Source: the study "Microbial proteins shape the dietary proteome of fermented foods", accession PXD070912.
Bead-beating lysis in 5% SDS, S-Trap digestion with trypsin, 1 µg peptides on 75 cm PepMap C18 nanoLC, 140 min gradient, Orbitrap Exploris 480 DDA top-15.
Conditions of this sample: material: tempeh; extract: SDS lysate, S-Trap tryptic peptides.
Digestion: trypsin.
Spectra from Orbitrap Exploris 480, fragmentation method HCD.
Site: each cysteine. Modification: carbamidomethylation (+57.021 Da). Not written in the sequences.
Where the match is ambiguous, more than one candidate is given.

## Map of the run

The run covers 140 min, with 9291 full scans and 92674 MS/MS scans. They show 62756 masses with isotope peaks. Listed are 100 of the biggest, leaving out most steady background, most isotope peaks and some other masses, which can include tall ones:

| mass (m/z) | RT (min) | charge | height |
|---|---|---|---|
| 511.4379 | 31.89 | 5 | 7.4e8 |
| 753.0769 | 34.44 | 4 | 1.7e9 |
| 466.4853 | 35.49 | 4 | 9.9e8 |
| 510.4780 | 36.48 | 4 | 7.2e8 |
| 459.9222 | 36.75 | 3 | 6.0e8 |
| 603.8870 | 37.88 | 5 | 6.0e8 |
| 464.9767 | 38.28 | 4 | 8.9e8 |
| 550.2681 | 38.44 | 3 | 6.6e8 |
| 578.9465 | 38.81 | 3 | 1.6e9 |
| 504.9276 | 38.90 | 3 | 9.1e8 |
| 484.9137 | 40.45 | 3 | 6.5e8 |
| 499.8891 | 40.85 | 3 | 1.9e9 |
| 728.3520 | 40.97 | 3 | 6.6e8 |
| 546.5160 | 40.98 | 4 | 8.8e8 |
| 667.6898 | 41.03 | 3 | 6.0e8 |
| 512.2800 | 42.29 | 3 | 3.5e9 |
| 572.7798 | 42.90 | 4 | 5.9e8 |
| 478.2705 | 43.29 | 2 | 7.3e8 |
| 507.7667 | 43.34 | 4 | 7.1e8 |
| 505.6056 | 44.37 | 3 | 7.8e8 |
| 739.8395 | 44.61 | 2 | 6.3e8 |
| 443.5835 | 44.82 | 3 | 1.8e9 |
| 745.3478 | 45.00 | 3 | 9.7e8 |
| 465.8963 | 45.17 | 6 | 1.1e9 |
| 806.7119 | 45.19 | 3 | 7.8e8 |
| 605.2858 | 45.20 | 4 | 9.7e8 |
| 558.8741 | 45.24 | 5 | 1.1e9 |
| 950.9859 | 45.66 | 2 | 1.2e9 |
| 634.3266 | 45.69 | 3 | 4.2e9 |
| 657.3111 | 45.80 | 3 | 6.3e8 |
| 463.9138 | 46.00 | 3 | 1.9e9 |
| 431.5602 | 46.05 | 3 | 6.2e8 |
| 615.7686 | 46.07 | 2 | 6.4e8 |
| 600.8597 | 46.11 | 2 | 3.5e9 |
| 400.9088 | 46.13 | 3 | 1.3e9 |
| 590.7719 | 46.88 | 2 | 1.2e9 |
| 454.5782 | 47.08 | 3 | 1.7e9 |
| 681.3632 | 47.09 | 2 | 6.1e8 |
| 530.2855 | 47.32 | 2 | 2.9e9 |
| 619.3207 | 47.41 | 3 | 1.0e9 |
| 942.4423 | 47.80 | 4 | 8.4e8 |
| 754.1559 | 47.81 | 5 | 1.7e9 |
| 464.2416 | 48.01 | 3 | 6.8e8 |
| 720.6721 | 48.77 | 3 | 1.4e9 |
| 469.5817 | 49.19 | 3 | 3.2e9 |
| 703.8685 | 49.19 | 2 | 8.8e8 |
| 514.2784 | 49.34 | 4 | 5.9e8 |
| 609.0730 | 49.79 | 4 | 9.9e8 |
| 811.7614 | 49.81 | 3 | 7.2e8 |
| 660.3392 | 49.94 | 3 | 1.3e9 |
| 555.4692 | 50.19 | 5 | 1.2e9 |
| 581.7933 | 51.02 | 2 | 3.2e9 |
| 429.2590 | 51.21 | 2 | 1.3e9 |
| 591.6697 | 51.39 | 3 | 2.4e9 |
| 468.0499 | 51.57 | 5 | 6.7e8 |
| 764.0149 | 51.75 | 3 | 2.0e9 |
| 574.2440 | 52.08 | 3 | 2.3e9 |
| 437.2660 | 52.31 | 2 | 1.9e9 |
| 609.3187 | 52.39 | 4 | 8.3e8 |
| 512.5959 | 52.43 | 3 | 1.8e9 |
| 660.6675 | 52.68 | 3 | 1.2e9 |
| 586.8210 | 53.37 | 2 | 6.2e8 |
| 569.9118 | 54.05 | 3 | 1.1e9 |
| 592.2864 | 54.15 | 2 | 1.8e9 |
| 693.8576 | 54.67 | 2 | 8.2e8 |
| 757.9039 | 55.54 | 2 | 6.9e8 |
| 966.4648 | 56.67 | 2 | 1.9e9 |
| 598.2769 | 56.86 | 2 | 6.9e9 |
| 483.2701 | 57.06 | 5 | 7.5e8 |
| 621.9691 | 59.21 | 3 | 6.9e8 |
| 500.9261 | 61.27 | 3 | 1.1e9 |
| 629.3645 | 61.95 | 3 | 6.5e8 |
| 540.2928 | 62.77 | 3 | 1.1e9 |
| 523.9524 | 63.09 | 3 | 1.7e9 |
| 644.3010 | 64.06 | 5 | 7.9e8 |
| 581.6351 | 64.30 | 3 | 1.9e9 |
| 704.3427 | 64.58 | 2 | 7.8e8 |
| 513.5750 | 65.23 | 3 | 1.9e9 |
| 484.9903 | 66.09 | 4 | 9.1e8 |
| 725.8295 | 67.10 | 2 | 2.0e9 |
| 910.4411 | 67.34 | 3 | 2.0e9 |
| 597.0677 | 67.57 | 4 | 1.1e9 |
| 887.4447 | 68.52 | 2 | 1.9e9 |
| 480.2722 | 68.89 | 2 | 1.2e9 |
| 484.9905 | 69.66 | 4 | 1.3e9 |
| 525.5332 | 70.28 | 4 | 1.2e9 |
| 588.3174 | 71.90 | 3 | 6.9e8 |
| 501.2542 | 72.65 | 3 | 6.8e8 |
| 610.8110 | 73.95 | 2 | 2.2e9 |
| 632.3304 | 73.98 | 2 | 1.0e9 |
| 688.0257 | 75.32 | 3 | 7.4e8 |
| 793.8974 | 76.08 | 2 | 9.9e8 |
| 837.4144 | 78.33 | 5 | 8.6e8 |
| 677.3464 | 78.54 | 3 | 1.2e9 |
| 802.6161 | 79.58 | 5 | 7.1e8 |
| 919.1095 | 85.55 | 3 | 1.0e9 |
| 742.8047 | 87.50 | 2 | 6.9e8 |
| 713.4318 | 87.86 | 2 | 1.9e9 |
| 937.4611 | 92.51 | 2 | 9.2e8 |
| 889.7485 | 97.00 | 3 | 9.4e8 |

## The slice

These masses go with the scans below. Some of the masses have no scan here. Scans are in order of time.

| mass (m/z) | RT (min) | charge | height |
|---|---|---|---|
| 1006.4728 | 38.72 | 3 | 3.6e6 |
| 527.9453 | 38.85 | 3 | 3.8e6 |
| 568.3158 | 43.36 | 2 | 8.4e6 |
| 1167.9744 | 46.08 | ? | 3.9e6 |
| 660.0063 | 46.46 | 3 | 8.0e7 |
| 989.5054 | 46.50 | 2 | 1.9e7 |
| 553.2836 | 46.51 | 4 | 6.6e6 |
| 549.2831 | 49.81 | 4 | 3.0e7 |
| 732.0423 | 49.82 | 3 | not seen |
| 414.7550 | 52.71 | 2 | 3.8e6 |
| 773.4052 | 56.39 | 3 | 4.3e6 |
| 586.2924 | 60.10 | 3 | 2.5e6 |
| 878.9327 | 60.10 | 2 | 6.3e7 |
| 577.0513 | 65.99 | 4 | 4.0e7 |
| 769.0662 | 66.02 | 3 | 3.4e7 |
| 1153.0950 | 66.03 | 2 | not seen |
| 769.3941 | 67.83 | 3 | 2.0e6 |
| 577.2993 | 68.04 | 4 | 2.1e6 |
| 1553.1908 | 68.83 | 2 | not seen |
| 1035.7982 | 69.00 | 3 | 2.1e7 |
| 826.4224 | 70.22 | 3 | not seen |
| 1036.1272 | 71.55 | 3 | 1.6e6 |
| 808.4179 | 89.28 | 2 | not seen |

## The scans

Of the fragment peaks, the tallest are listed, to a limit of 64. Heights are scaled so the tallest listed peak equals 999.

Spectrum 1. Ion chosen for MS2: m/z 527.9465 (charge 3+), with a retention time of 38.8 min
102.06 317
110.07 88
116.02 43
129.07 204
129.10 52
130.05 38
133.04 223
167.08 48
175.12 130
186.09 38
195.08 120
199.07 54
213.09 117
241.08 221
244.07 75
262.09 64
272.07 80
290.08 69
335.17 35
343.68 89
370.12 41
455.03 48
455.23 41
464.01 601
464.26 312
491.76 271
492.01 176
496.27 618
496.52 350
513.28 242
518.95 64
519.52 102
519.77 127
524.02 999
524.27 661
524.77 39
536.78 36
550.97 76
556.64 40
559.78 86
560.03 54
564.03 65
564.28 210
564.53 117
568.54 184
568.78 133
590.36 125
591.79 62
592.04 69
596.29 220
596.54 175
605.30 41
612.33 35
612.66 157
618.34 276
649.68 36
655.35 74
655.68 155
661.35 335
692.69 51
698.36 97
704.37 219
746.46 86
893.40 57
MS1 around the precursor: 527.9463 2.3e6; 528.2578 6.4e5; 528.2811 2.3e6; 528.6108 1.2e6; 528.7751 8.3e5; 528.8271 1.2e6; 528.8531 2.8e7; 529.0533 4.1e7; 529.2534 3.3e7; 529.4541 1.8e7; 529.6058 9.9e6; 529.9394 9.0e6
Peak annotations: y1 +R 175.12, y5 590.36, y7 +GV 746.46, b5 605.30, b8 +CAG 893.40, Imm-E 102.06, Imm-H 110.07, Imm-C(cam) 133.04
Assignment: HPELQCAGVTVSKR
Certainty: tentative
Lower-ranked matches: none

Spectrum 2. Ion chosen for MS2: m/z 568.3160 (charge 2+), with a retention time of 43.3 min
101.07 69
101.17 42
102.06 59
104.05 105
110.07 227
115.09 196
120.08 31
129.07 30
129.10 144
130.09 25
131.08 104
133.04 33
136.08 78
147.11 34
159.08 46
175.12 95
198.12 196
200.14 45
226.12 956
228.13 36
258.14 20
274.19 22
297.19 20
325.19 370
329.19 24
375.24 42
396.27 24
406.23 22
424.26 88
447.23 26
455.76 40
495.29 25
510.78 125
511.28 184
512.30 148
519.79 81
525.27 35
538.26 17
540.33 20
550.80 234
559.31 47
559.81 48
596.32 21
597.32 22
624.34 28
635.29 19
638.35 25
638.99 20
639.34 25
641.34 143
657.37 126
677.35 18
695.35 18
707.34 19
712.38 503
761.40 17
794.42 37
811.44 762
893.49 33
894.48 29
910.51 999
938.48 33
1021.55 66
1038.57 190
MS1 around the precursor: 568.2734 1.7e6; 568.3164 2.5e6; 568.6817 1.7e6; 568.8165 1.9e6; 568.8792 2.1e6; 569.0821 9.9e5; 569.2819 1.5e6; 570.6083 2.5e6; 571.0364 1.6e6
Peak annotations: y1 +R 175.12, y2 +V 274.19, y3 +T 375.24, y4 +H 512.30, y5 +E 641.34, y6 +A 712.38, y7 +V 811.44, y7^2 406.23, y8 +V 910.51, y8^2 455.76, y9 +Q 1038.57, y9^2 519.79, b2 +PQ 226.12, b3 +V 325.19, b4 +V 424.26, b5 +A 495.29, b6 +E 624.34, b7 +H 761.40, y6-NH3 695.35, y7-NH3 794.42, y8-NH3 893.49, y9-NH3 1021.55, y9-H2O^2 510.78, y9-NH3^2 511.28, a2 198.12, a3 297.19, precursor-H2O^2 559.31, precursor-NH3^2 559.81, QV-CO internal 200.14, QV internal 228.13, Imm-Q 101.07, Imm-E 102.06, Imm-H 110.07
Assignment: PQVVAEHTVR
Certainty: firm
Lower-ranked matches: none

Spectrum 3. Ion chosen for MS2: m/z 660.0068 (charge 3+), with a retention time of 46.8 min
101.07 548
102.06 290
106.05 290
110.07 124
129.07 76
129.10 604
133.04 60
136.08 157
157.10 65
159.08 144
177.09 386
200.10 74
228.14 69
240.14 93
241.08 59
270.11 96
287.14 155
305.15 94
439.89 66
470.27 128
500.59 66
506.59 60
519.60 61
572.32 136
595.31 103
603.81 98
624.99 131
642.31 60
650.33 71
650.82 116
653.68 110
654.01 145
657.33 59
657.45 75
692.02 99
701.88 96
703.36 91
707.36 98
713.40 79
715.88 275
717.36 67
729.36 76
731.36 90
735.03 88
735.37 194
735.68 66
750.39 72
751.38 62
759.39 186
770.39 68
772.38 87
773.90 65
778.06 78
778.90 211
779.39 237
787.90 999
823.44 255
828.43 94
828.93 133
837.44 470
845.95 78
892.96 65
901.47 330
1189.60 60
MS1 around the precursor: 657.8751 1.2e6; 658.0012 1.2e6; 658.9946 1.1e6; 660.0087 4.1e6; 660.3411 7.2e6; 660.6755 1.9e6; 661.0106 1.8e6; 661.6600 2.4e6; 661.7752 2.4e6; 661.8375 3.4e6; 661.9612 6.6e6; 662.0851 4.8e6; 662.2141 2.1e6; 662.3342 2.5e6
Peak annotations: y1 +S 106.05, y2 +A 177.09, y3 +Q 305.15, b4 470.27, b6 +KD 713.40, b10 1189.60, b10^2 595.31, b12^2 +QI 715.88, b13^2 +S 759.39, b14^2 +G 787.90, b15^2 +V 837.44, b16^2 +Q 901.47, y2-H2O 159.08, y3-H2O 287.14, y8-NH3 772.38, b11-H2O^2 650.33, b11-NH3^2 650.82, b12-NH3^2 707.36, b13-H2O^2 750.39, b14-H2O^2 778.90, b14-NH3^2 779.39, b15-H2O^2 828.43, b15-NH3^2 828.93, b16-NH3^2 892.96, precursor-H2O^3 654.01, GV-CO internal 129.10, GV internal 157.10, QA internal 200.10, Imm-Q 101.07, Imm-E 102.06, Imm-Y 136.08
Assignment: AREIKDYGQQQISGVQAS
Certainty: firm
Lower-ranked matches: none

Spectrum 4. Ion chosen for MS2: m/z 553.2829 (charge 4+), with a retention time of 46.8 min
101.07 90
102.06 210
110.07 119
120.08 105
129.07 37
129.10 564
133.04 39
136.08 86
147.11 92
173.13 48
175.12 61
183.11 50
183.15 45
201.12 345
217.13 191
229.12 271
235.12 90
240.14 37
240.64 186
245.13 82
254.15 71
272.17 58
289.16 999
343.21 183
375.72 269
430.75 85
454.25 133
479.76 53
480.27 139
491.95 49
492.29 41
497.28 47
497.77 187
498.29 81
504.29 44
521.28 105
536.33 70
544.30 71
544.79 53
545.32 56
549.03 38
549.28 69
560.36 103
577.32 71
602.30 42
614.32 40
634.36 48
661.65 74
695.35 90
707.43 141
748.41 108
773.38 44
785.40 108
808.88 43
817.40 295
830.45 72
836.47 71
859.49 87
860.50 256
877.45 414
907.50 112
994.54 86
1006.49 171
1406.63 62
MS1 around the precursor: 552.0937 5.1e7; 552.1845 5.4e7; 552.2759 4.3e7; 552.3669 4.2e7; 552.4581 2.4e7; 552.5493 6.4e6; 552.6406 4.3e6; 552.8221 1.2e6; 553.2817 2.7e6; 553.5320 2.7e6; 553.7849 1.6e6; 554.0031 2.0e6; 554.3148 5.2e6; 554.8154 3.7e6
Peak annotations: y1 +R 175.12, y2 +P 272.17, y3 +A 343.21, y4 +H 480.27, y4^2 240.64, y5 +P 577.32, y5^2 289.16, y16^3 661.65, b13^2 817.40, b13-NH3^2 808.88, precursor-NH3^4 549.03, Imm-E 102.06, Imm-H 110.07, Imm-Y 136.08, precursor-NH3^4+i 549.28
Assignment: KVNLERPM[Oxidation]YLEEDPHAPR
Certainty: good
Lower-ranked matches: none

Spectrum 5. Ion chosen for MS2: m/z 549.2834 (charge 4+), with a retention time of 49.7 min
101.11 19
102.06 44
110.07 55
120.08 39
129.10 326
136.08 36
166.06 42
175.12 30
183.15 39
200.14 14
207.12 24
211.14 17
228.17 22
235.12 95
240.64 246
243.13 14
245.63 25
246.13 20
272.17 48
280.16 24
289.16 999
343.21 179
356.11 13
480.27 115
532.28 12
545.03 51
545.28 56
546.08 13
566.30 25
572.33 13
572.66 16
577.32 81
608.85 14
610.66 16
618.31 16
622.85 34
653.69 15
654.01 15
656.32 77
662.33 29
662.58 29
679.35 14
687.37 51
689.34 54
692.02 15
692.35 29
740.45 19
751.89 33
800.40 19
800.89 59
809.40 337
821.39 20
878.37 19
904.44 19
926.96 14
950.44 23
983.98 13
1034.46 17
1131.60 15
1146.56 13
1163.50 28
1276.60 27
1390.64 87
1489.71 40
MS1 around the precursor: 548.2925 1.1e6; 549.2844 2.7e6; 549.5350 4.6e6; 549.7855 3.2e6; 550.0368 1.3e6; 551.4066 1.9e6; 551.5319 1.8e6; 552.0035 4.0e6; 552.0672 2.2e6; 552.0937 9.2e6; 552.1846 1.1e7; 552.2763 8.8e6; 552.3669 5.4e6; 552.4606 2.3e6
Compared with scan 4, this peptide measures about 16.00 Da lighter. The peaks in common include that scan's y1, y2, y3, y4, y4^2, y5 and y5^2. Moved by the same mass, divided by the ion's charge: that scan's b13^2 to 809.40, y16^3 to 656.32.
Peak annotations: y1 +R 175.12, y2 +P 272.17, y3 +A 343.21, y4 +H 480.27, y4^2 240.64, y5 +P 577.32, y5^2 289.16, y6 +D 692.35, y7 +E 821.39, y8 +E 950.44, y15^2 926.96, y15^3 618.31, y16^2 +N 983.98, y16^3 656.32, y17^3 +V 689.34, b2 +KV 228.17, b6 740.45, b9 +PMY 1131.60, b9^2 566.30, b10^2 +L 622.85, b11^2 +E 687.37, b12^2 +E 751.89, b13^2 +D 809.40, b2-NH3 211.14, b13-H2O^2 800.40, b13-NH3^2 800.89, a1 101.11, precursor-NH3^4 545.03, PH-CO internal 207.12, PH internal 235.12, LE internal 243.13, Imm-E 102.06, Imm-H 110.07, Imm-Y 136.08, precursor-NH3^4+i 545.28
Assignment: KVNLERPMYLEEDPHAPR
Certainty: firm
Lower-ranked matches: none

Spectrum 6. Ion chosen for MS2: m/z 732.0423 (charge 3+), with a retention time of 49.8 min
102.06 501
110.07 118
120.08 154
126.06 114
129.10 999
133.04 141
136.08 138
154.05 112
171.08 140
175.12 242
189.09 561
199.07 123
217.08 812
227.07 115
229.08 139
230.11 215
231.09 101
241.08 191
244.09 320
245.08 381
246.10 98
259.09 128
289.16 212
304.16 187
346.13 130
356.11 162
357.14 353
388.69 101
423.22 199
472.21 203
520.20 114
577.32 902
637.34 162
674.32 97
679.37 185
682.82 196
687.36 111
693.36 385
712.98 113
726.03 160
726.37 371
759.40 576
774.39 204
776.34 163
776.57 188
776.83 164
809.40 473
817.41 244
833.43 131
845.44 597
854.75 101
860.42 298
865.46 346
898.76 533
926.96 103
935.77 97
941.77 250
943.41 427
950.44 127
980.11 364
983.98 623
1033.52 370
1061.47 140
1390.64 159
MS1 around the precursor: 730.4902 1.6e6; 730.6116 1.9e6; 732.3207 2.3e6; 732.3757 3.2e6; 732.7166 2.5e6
The same neutral mass as scan 5, at another charge and at about the same time. Shared peaks include that scan's b11^2, b13^2, y1, y5, y5^2, y8, y15^2 and y16^2.
Peak annotations: y1 +R 175.12, y5 577.32, y5^2 289.16, y8 +EED 950.44, y15^2 926.96, y16^2 +N 983.98, y17^2 +V 1033.52, b11^2 687.36, b13^2 +ED 809.40, precursor-H2O^3 726.03, precursor-NH3^3 726.37, Imm-E 102.06, Imm-H 110.07, Imm-Y 136.08
Assignment: KVNLERPMYLEEDPHAPR
Certainty: good
Lower-ranked matches: none

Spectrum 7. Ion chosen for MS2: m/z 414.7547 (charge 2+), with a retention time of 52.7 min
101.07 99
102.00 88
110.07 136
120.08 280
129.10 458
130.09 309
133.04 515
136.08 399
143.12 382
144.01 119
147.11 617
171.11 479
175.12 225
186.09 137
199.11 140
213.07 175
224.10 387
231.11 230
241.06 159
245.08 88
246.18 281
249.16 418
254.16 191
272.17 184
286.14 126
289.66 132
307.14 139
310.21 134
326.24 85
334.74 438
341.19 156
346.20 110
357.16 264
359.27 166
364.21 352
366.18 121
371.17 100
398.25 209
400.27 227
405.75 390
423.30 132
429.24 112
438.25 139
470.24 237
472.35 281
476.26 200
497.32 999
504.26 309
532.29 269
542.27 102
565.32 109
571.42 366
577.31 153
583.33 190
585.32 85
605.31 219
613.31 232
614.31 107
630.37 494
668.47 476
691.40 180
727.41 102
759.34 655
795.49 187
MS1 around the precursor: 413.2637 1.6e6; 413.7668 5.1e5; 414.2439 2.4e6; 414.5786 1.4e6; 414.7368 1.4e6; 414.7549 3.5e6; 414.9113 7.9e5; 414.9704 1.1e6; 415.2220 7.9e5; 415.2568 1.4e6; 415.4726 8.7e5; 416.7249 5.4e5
Peak annotations: y1 +K 147.11, y2 +V 246.18, y3 +I 359.27, y4 +L 472.35, y5 +V 571.42, y6 +P 668.47, y6^2 334.74, b3 +CPV 357.16, b4 +L 470.24, b5 +I 583.33, y1-H2O 129.10, y1-NH3 130.09, b5-H2O 565.32, a1 133.04, precursor-H2O^2 405.75, PVL internal 310.21, VLI internal 326.24, PVLI internal 423.30
Assignment: CPVLIVK
Certainty: firm
Lower-ranked matches: none

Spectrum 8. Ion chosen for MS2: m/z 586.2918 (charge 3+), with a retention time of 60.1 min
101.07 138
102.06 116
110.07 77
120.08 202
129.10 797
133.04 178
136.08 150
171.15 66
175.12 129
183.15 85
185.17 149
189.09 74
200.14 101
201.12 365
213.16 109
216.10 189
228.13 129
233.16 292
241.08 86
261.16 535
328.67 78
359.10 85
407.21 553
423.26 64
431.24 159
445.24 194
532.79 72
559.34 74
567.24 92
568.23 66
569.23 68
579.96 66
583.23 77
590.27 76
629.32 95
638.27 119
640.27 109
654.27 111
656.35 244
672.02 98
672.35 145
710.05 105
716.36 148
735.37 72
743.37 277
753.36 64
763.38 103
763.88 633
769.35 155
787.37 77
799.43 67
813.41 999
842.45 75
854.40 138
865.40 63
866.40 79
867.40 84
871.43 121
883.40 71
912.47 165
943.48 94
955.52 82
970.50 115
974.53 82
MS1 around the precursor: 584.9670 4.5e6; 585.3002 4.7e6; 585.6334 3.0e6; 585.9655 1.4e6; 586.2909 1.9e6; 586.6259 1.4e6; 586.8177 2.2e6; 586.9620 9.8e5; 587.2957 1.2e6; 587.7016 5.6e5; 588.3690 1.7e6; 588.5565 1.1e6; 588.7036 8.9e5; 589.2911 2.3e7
Peak annotations: y4 445.24, y6^2 +PN 328.67, y7 +S 743.37, y8 +Q 871.43, y9 +V 970.50, b7 787.37, y1-H2O 129.10, y8-NH3 854.40, b3-H2O 359.10, b5-H2O 569.23, b7-H2O 769.35, a2 189.09, Imm-Q 101.07, Imm-C(cam) 133.04
Assignment: DTCPITVVQSPNPNSK
Certainty: good
Lower-ranked matches: none

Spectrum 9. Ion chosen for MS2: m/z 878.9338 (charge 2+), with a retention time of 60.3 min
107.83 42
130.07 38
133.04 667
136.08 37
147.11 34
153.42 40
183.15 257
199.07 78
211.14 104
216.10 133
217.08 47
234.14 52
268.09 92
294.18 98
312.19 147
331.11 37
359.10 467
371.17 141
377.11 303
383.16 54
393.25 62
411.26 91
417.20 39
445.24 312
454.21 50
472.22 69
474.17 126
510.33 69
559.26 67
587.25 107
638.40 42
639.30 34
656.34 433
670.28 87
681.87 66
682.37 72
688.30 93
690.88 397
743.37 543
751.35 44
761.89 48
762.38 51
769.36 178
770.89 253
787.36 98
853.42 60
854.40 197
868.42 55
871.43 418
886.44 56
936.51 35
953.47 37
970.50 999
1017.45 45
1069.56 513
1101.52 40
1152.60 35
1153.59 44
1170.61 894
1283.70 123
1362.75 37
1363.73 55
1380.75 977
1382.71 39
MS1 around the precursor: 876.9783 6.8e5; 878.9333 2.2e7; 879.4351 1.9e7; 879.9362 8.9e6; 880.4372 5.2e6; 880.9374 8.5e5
Same neutral mass as scan 8, in a different charge state and at about the same time. The peaks in common include scan 8's b7, y4, y7, y8 and y9.
Peak annotations: y1 +K 147.11, y2 +S 234.14, y4 +PN 445.24, y6 +PN 656.34, y7 +S 743.37, y8 +Q 871.43, y9 +V 970.50, y10 +V 1069.56, y11 +T 1170.61, y12 +I 1283.70, y13 +P 1380.75, y13^2 690.88, y14^2 +C 770.89, b2 +DT 217.08, b3 +C 377.11, b4 +P 474.17, b5 +I 587.25, b6 +T 688.30, b7 +V 787.36, b8 +V 886.44, b10 +QS 1101.52, y8-H2O 853.42, y8-NH3 854.40, y9-NH3 953.47, y11-H2O 1152.60, y11-NH3 1153.59, y13-H2O 1362.75, y13-NH3 1363.73, y13-H2O^2 681.87, y13-NH3^2 682.37, y14-H2O^2 761.89, y14-NH3^2 762.38, b2-H2O 199.07, b3-H2O 359.10, b7-H2O 769.36, b8-H2O 868.42, a5 559.26, PI-CO internal 183.15, PI internal 211.14, QS internal 216.10, PIT-H2O internal 294.18, PIT internal 312.19, CPI internal 371.17, PITV internal 411.26, TCPI internal 472.22, PITVV internal 510.33, Imm-C(cam) 133.04
Assignment: DTCPITVVQSPNPNSK
Certainty: firm
Lower-ranked matches: none

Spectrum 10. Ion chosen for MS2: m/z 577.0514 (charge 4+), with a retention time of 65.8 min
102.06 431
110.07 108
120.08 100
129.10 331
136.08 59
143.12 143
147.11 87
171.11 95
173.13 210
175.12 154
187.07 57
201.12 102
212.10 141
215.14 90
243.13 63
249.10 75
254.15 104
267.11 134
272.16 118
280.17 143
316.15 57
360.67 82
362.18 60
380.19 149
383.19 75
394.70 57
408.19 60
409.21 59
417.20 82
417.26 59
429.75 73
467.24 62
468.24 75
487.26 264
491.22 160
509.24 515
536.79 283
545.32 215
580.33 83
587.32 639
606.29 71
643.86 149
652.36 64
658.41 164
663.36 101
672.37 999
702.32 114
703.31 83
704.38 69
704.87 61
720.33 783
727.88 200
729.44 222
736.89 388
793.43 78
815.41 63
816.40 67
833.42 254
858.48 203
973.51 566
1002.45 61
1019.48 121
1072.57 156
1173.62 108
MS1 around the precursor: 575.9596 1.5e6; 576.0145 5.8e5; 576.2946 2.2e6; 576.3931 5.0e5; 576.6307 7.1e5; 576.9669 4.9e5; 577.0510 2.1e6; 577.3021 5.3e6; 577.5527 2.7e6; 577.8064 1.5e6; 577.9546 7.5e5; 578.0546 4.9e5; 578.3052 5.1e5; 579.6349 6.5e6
Peak annotations: y1 +R 175.12, y3 +NK 417.26, y4 +Q 545.32, y5 +I 658.41, y6 +A 729.44, y7 +E 858.48, y7^2 429.75, y8 +D 973.51, y8^2 487.26, y9 +V 1072.57, y9^2 536.79, y10 +T 1173.62, y10^2 587.32, y11^2 +L 643.86, y12^2 +G 672.37, y13^2 +E 736.89, y14^2 +L 793.43, b2 +EH 267.11, b3 +L 380.19, b4 +E 509.24, b5 +P 606.29, b6 +N 720.33, b6^2 360.67, b7 +L 833.42, b9 +EG 1019.48, y12-H2O^2 663.36, y13-H2O^2 727.88, b2-H2O 249.10, b3-H2O 362.18, b4-H2O 491.22, b6-H2O 702.32, b7-H2O 815.41, b9-NH3 1002.45, a1 102.06, GL-CO internal 143.12, GL internal 171.11, TV-CO internal 173.13, EG internal 187.07, TV internal 201.12, PN internal 212.10, LT internal 215.14, LE internal 243.13, GLT-H2O internal 254.15, GLT internal 272.16, TVD internal 316.15, Imm-H 110.07
Assignment: EHLEPNLEGLTVDEAIQNKR
Certainty: firm
Lower-ranked matches: none

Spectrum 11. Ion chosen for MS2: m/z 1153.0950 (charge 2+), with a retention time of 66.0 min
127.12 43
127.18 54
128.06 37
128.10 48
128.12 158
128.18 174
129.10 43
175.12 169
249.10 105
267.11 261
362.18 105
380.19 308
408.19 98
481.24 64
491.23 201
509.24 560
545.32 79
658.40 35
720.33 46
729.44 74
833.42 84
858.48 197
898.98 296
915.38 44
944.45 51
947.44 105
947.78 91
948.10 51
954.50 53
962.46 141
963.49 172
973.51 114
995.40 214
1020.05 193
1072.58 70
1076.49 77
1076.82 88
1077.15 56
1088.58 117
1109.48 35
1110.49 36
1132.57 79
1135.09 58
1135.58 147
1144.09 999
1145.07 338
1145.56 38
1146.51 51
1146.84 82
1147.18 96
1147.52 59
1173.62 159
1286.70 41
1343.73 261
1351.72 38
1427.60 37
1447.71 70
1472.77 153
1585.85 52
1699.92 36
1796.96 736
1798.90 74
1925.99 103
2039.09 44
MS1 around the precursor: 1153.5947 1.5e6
Same neutral mass as scan 10, in a different charge state and at about the same time. The peaks in common include that scan's y1, y4, y5, y6, y7, y8, y9 and y10.
Peak annotations: y1 +R 175.12, y4 +QNK 545.32, y5 +I 658.40, y6 +A 729.44, y7 +E 858.48, y8 +D 973.51, y9 +V 1072.58, y10 +T 1173.62, y11 +L 1286.70, y12 +G 1343.73, y13 +E 1472.77, y14 +L 1585.85, y15 +N 1699.92, y16 +P 1796.96, y16^2 898.98, y17 +E 1925.99, y17^2 963.49, y18 +L 2039.09, y18^2 1020.05, y19^2 +H 1088.58, b2 +EH 267.11, b3 +L 380.19, b4 +E 509.24, b6 +PN 720.33, b7 +L 833.42, b8 +E 962.46, b10 +GL 1132.57, b13 +TVD 1447.71, y17-H2O^2 954.50, b2-H2O 249.10, b3-H2O 362.18, b4-H2O 491.23, b8-H2O 944.45, a4 481.24, precursor-H2O^2 1144.09
Assignment: EHLEPNLEGLTVDEAIQNKR
Certainty: firm
Lower-ranked matches: none

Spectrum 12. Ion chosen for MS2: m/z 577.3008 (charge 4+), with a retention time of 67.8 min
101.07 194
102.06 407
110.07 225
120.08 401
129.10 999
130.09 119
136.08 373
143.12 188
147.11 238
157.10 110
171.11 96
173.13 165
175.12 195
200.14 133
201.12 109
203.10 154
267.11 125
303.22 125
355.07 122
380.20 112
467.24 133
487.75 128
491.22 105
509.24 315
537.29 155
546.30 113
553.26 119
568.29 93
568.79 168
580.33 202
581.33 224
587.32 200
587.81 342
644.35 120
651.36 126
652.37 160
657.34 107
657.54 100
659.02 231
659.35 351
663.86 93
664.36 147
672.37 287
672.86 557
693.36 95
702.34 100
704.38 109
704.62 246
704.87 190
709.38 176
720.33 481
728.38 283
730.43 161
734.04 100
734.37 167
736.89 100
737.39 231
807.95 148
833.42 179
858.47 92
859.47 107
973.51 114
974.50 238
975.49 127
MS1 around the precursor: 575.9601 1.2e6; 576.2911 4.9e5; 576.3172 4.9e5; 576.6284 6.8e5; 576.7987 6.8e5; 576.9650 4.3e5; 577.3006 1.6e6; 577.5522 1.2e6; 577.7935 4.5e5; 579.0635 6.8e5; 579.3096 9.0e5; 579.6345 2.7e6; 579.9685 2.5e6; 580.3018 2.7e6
Relative to scan 10, this peptide measures about 1.00 Da heavier. Recurring here: scan 10's b2, b3, b4, b6, b7 and y1. Shifted by that mass, divided by the ion's charge: that scan's y6 to 730.43, y7 to 859.47, y8 to 974.50, y8^2 to 487.75, y9^2 to 537.29.
Peak annotations: y1 +R 175.12, y2 +K 303.22, y4 +QN[Deamidated] 546.30, y6 +AI 730.43, y7 +E 859.47, y8 +D 974.50, y8^2 487.75, y9^2 +V 537.29, y10^2 +T 587.81, y11^2 +L 644.35, y12^2 +G 672.86, y13^2 +E 737.39, b2 +EH 267.11, b3 +L 380.20, b4 +E 509.24, b6 +PN 720.33, b7 +L 833.42, y12-H2O^2 663.86, y13-H2O^2 728.38, b4-H2O 491.22, a1 102.06, Imm-Q 101.07, Imm-H 110.07, y12-H2O^2+i 664.36
Assignment: EHLEPNLEGLTVDEAIQN[Deamidated]KR
Certainty: good
Lower-ranked matches: EHLEPNLEGLTVDEAIQ[Deamidated]NKR, speculative

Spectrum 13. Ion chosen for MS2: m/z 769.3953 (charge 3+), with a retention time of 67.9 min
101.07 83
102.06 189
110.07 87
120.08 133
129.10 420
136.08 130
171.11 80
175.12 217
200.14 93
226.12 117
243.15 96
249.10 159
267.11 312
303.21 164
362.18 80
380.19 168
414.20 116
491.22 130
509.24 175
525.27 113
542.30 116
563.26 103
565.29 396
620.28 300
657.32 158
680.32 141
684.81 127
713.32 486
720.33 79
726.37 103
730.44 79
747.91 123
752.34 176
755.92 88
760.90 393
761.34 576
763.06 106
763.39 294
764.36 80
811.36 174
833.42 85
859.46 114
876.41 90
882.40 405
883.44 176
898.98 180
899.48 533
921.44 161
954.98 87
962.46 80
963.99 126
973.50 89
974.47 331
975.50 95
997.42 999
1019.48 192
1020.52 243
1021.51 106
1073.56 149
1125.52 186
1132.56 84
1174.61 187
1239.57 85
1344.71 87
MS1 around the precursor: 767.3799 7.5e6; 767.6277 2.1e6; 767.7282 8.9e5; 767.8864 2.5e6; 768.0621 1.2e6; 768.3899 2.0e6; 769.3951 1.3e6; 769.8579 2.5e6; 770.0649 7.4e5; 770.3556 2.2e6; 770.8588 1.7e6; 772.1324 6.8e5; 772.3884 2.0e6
The same neutral mass as scan 12, in a different charge state and at about the same time. The peaks in common include scan 12's b2, b3, b4, b6, b7, y1, y2 and y7.
Peak annotations: y1 +R 175.12, y2 +K 303.21, y7 859.46, y9 +VD 1073.56, y10 +T 1174.61, y12 +GL 1344.71, y16^2 899.48, y17^2 +E 963.99, y18^2 +L 1020.52, y19^3 +H 726.37, b2 +EH 267.11, b3 +L 380.19, b4 +E 509.24, b6 +PN 720.33, b7 +L 833.42, b8 +E 962.46, b9 +G 1019.48, b10 +L 1132.56, y17-H2O^2 954.98, b2-H2O 249.10, b3-H2O 362.18, b4-H2O 491.22, a1 102.06, precursor-H2O^3 763.39, NLEG internal 414.20, Imm-Q 101.07, Imm-H 110.07
Assignment: EHLEPNLEGLTVDEAIQN[Deamidated]KR
Certainty: fair
Lower-ranked matches: EHLEPNLEGLTVDEAIQ[Deamidated]NKR, speculative

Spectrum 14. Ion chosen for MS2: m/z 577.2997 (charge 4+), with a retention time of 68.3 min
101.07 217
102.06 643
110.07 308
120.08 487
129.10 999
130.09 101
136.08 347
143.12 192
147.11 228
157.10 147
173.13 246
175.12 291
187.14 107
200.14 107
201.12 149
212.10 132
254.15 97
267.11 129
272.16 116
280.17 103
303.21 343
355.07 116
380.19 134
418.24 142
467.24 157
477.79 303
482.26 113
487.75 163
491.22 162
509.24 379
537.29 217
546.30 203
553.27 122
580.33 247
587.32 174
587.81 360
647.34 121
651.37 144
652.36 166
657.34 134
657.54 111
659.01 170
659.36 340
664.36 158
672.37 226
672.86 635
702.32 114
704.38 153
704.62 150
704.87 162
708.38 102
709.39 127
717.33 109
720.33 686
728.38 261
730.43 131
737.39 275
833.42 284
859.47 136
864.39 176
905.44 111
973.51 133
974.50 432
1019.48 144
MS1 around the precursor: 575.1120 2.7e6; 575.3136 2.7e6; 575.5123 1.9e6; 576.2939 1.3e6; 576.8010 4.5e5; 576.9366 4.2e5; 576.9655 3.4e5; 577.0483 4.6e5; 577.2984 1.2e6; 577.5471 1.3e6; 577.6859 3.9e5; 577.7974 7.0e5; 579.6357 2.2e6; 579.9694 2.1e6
Same precursor as scan 12 and at about the same time. Recurring here: that scan's y6, y7, y8, y8^2, y9^2, y10^2, y12^2 and y13^2.
Peak annotations: y1 +R 175.12, y2 +K 303.21, y3 +N[Deamidated] 418.24, y4 +Q 546.30, y6 +AI 730.43, y7 +E 859.47, y8 +D 974.50, y8^2 487.75, y9^2 +V 537.29, y10^2 +T 587.81, y12^2 +GL 672.86, y13^2 +E 737.39, b2 +EH 267.11, b3 +L 380.19, b4 +E 509.24, b6 +PN 720.33, b7 +L 833.42, b9 +EG 1019.48, y13-H2O^2 728.38, b4-H2O 491.22, b6-H2O 702.32, a1 102.06, TV-CO internal 173.13, TV internal 201.12, PN internal 212.10, GLT-H2O internal 254.15, GLT internal 272.16, Imm-Q 101.07, Imm-H 110.07
Assignment: EHLEPNLEGLTVDEAIQN[Deamidated]KR
Certainty: firm
Lower-ranked matches: none

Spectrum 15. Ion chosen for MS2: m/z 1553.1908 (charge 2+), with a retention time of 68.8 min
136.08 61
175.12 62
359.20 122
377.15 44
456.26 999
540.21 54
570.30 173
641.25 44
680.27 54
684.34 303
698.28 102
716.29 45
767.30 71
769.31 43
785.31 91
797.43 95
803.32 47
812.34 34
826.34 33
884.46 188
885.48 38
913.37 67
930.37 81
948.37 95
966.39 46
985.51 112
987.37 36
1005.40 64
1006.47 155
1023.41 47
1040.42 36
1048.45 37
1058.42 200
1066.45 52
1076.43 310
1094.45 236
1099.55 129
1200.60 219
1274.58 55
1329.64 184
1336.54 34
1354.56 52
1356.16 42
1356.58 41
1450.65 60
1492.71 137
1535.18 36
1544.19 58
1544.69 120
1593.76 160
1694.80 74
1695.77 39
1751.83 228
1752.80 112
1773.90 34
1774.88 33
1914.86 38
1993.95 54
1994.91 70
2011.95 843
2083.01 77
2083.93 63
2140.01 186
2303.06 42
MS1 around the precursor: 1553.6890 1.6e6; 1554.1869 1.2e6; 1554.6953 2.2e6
Peak annotations: y1 +R 175.12, y3 +PS 359.20, y4 +P 456.26, y5 +N 570.30, y6 +N 684.34, y7 +I 797.43, y8 +S 884.46, y9 +T 985.51, y10 +N 1099.55, y11 +T 1200.60, y12 +E 1329.64, y13 +Y 1492.71, y14 +T 1593.76, y15 +T 1694.80, y16 +G 1751.83, y18 +PY 2011.95, y18^2 1006.47, y20 +GA 2140.01, y21 +Y 2303.06, y24^2 +GTS 1274.58, b7 716.29, b8 +S 803.32, b9 +Y 966.39, b10 +G 1023.41, b11 +A 1094.45, b13 +PY 1354.56, y18-H2O 1993.95, y18-NH3 1994.91, b4-H2O 377.15, b5-H2O 540.21, b7-H2O 698.28, b8-H2O 785.31, b9-H2O 948.37, b10-H2O 1005.40, b11-H2O 1076.43, b13-H2O 1336.54, a11 1066.45, precursor-H2O^2 1544.19, precursor-NH3^2 1544.69, Imm-Y 136.08
Assignment: GSYSYGTSYGAPYGTTYETNTSINNPPSR
Certainty: firm
Lower-ranked matches: none

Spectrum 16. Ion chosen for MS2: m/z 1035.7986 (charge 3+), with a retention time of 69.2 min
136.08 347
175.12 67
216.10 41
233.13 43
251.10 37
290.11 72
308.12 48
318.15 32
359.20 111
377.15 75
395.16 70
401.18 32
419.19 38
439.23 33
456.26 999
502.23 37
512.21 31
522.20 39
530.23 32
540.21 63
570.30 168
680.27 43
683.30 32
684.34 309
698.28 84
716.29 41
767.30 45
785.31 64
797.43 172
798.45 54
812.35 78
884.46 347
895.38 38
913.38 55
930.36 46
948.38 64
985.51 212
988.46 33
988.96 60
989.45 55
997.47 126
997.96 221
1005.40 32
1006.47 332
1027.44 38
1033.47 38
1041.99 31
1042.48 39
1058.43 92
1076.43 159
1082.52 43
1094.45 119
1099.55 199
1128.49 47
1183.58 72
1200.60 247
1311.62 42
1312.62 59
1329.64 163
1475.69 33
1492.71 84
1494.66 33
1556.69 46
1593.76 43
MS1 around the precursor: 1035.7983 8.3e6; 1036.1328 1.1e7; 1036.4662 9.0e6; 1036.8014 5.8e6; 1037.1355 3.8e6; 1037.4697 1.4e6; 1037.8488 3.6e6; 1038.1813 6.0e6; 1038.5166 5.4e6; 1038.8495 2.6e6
The same neutral mass as scan 15, at another charge and at about the same time. The peaks in common include that scan's y8, y9, y10, y11, y12, y13, y14 and y18^2.
Peak annotations: y1 +R 175.12, y3 +PS 359.20, y4 +P 456.26, y5 +N 570.30, y6 +N 684.34, y7 +I 797.43, y8 +S 884.46, y9 +T 985.51, y10 +N 1099.55, y11 +T 1200.60, y12 +E 1329.64, y13 +Y 1492.71, y14 +T 1593.76, y18^2 1006.47, y19^2 +A 1041.99, b3 +GSY 308.12, b4 +S 395.16, b7 +YGT 716.29, b11 1094.45, y4-NH3 439.23, y10-NH3 1082.52, y11-NH3 1183.58, y12-H2O 1311.62, y12-NH3 1312.62, y13-NH3 1475.69, y18-H2O^2 997.47, y18-NH3^2 997.96, y19-NH3^2 1033.47, b3-H2O 290.11, b4-H2O 377.15, b5-H2O 540.21, b7-H2O 698.28, b8-H2O 785.31, b9-H2O 948.38, b10-H2O 1005.40, b11-H2O 1076.43, TN internal 216.10, SY internal 251.10, PYG internal 318.15, PYGT internal 419.19, PYGTTY internal 683.30, Imm-Y 136.08
Assignment: GSYSYGTSYGAPYGTTYETNTSINNPPSR
Certainty: firm
Lower-ranked matches: none

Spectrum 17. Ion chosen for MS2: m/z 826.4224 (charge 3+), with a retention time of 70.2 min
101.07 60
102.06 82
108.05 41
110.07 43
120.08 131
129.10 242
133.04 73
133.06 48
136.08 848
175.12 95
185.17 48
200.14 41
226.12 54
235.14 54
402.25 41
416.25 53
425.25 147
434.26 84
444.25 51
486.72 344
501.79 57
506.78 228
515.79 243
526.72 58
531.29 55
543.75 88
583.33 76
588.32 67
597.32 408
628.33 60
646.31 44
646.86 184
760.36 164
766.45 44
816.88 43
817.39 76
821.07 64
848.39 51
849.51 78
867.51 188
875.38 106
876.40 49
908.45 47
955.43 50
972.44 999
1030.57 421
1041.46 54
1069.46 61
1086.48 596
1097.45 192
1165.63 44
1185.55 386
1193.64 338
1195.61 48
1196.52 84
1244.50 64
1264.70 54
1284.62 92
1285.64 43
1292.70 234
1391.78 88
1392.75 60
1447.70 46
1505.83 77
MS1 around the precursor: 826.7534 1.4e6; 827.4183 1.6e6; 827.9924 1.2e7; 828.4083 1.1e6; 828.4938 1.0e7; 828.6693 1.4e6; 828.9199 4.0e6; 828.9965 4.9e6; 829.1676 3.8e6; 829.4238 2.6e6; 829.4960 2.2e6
Peak annotations: y1 +R 175.12, y3 +NL 402.25, y4 +E 531.29, y5 +D 646.31, y6 +N 760.36, y7 +D 875.38, y8 +P 972.44, y8^2 486.72, y9 +N 1086.48, y9^2 543.75, y10 +V 1185.55, y11 +V 1284.62, y12 +Y 1447.70, b8 766.45, b9 +T 867.51, b9^2 434.26, b10 +Y 1030.57, b10^2 515.79, b11 +Y 1193.64, b11^2 597.32, b12 +V 1292.70, b12^2 646.86, b13 +V 1391.78, b14 +N 1505.83, y9-NH3 1069.46, b9-H2O^2 425.25, b10-H2O^2 506.78, b11-H2O^2 588.32, a11 1165.63, a12 1264.70, PAG internal 226.12, Imm-E 102.06, Imm-Y 136.08
Assignment: ALRVPAGTTYYVVNPDNDENLR
Certainty: firm
Lower-ranked matches: none

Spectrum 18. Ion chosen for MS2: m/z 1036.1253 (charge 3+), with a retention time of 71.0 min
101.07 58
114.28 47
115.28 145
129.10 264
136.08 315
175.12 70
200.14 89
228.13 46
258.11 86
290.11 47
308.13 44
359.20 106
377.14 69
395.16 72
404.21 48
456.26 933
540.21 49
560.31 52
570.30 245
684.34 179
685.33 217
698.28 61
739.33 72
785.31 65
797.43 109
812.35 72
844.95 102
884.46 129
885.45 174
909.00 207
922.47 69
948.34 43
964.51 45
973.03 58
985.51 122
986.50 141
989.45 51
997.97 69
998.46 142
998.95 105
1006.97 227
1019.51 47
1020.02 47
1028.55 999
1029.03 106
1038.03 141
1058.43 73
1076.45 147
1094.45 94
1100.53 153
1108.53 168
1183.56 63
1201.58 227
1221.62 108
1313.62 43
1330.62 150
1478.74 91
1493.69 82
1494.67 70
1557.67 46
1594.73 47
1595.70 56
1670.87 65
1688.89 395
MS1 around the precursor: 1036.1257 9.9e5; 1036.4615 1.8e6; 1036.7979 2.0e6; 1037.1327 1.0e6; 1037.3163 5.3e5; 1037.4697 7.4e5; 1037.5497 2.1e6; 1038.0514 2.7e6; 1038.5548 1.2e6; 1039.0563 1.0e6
Compared with scan 16, the neutral mass is about 0.98 Da heavier. Shared peaks include that scan's y1, y3, y4, y5, y6, y7, y8 and y9. Moved by the same mass: that scan's y10 to 1100.53, y11 to 1201.58, y12 to 1330.62, y13 to 1493.69, y14 to 1594.73.
Peak annotations: y1 +R 175.12, y3 +PS 359.20, y4 +P 456.26, y5 +N 570.30, y6 +N 684.34, y7 +I 797.43, y8 +S 884.46, y9 +T 985.51, y10 +N[Deamidated] 1100.53, y11 +T 1201.58, y12 +E 1330.62, y13 +Y 1493.69, y14 +T 1594.73, y18^2 1006.97, b3 +GSY 308.13, b4 +S 395.16, b11 1094.45, y11-H2O 1183.56, y12-NH3 1313.62, y18-H2O^2 997.97, y18-NH3^2 998.46, b3-H2O 290.11, b4-H2O 377.14, b5-H2O 540.21, b7-H2O 698.28, b8-H2O 785.31, b11-H2O 1076.45, IN-CO internal 200.14, IN internal 228.13, Imm-Y 136.08
Assignment: GSYSYGTSYGAPYGTTYETN[Deamidated]TSINNPPSR
Certainty: firm
Lower-ranked matches: none

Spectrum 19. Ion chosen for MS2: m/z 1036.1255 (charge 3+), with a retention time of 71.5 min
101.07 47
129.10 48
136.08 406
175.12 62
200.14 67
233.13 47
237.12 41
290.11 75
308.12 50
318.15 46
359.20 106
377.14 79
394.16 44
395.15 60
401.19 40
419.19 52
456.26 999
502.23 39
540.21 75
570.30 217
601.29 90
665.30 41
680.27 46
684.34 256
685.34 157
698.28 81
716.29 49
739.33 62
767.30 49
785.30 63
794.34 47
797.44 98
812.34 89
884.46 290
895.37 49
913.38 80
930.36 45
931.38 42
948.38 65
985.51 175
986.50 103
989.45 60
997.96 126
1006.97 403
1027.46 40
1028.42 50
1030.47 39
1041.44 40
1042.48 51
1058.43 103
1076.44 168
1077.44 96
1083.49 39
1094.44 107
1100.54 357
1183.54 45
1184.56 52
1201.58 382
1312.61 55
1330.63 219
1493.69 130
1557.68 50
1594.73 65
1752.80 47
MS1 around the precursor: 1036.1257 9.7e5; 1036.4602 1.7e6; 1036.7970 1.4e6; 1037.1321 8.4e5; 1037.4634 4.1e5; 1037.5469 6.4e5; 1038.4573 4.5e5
The same precursor as scan 18 and at about the same time. Recurring here: scan 18's y8, y9, y10, y11, y12, y13, y14 and y18^2.
Peak annotations: y1 +R 175.12, y3 +PS 359.20, y4 +P 456.26, y5 +N 570.30, y6 +N 684.34, y7 +I 797.44, y8 +S 884.46, y9 +T 985.51, y10 +N[Deamidated] 1100.54, y11 +T 1201.58, y11^2 601.29, y12 +E 1330.63, y13 +Y 1493.69, y14 +T 1594.73, y16 +GT 1752.80, y18^2 +PY 1006.97, y19^2 +A 1042.48, b3 +GSY 308.12, b4 +S 395.15, b7 +YGT 716.29, b11 1094.44, y11-NH3 1184.56, y12-H2O 1312.61, y18-H2O^2 997.96, b3-H2O 290.11, b4-H2O 377.14, b5-H2O 540.21, b7-H2O 698.28, b8-H2O 785.30, b9-H2O 948.38, b11-H2O 1076.44, PYG internal 318.15, TYE internal 394.16, PYGT internal 419.19, Imm-Y 136.08
Assignment: GSYSYGTSYGAPYGTTYETN[Deamidated]TSINNPPSR
Certainty: firm
Lower-ranked matches: none

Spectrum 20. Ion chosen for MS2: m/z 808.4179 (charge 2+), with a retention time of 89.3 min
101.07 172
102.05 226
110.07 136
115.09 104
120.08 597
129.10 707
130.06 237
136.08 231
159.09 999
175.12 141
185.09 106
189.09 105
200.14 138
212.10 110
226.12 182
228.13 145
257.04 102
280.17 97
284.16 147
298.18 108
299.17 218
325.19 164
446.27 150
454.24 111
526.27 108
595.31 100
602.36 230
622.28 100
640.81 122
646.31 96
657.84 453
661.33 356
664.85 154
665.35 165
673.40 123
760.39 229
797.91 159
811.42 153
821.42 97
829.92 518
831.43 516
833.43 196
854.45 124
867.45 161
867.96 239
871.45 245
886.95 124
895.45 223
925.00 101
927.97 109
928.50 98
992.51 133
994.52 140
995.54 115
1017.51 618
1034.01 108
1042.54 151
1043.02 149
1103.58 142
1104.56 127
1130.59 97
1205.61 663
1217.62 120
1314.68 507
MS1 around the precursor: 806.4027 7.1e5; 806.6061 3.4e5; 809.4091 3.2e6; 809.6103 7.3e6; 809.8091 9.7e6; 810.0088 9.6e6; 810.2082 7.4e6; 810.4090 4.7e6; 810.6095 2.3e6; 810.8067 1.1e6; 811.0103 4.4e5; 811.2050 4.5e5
Peak annotations: y1 +R 175.12, y6 661.33, y7 +V 760.39, y8 +A 831.43, y9 +W 1017.51, y10 +I 1130.59, y11 +S 1217.62, y12 +P 1314.68, y12^2 657.84, b2 +TS 189.09, b3-H2O 284.16, SIP-H2O internal 280.17, SIP internal 298.18, Imm-W 159.09
Assignment: TSIPSIWAVGDVTNR
Certainty: good
Lower-ranked matches: none
Likely co-fragmented peptide: LNALKPDNRIESEGGFIETWNPNNKPFQCAGVALSR [z=5] - b2 228.13, b3 299.17, y4 446.27, y6 602.36, y7 673.40, y8 833.43, y11 1205.61

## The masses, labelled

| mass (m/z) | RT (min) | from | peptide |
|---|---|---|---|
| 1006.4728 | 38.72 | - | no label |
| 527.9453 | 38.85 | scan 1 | HPELQCAGVTVSKR (uncertain) |
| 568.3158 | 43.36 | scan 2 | PQVVAEHTVR |
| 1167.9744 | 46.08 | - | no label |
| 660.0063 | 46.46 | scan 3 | AREIKDYGQQQISGVQAS |
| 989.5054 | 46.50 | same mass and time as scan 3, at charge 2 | AREIKDYGQQQISGVQAS |
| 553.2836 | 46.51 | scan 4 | KVNLERPM[Oxidation]YLEEDPHAPR |
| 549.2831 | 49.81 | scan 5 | KVNLERPMYLEEDPHAPR |
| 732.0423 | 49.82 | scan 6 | KVNLERPMYLEEDPHAPR |
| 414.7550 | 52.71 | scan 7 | CPVLIVK |
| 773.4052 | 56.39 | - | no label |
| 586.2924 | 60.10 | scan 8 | DTCPITVVQSPNPNSK |
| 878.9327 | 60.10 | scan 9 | DTCPITVVQSPNPNSK |
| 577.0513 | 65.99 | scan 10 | EHLEPNLEGLTVDEAIQNKR |
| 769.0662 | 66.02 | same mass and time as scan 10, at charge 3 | EHLEPNLEGLTVDEAIQNKR |
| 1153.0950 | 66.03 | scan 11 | EHLEPNLEGLTVDEAIQNKR |
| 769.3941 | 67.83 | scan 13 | EHLEPNLEGLTVDEAIQN[Deamidated]KR (site uncertain) |
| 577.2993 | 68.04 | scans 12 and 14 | EHLEPNLEGLTVDEAIQN[Deamidated]KR |
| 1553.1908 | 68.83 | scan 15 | GSYSYGTSYGAPYGTTYETNTSINNPPSR |
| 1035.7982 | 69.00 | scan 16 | GSYSYGTSYGAPYGTTYETNTSINNPPSR |
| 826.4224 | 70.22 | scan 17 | ALRVPAGTTYYVVNPDNDENLR |
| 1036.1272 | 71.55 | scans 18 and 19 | GSYSYGTSYGAPYGTTYETN[Deamidated]TSINNPPSR |
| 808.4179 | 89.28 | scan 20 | TSIPSIWAVGDVTNR |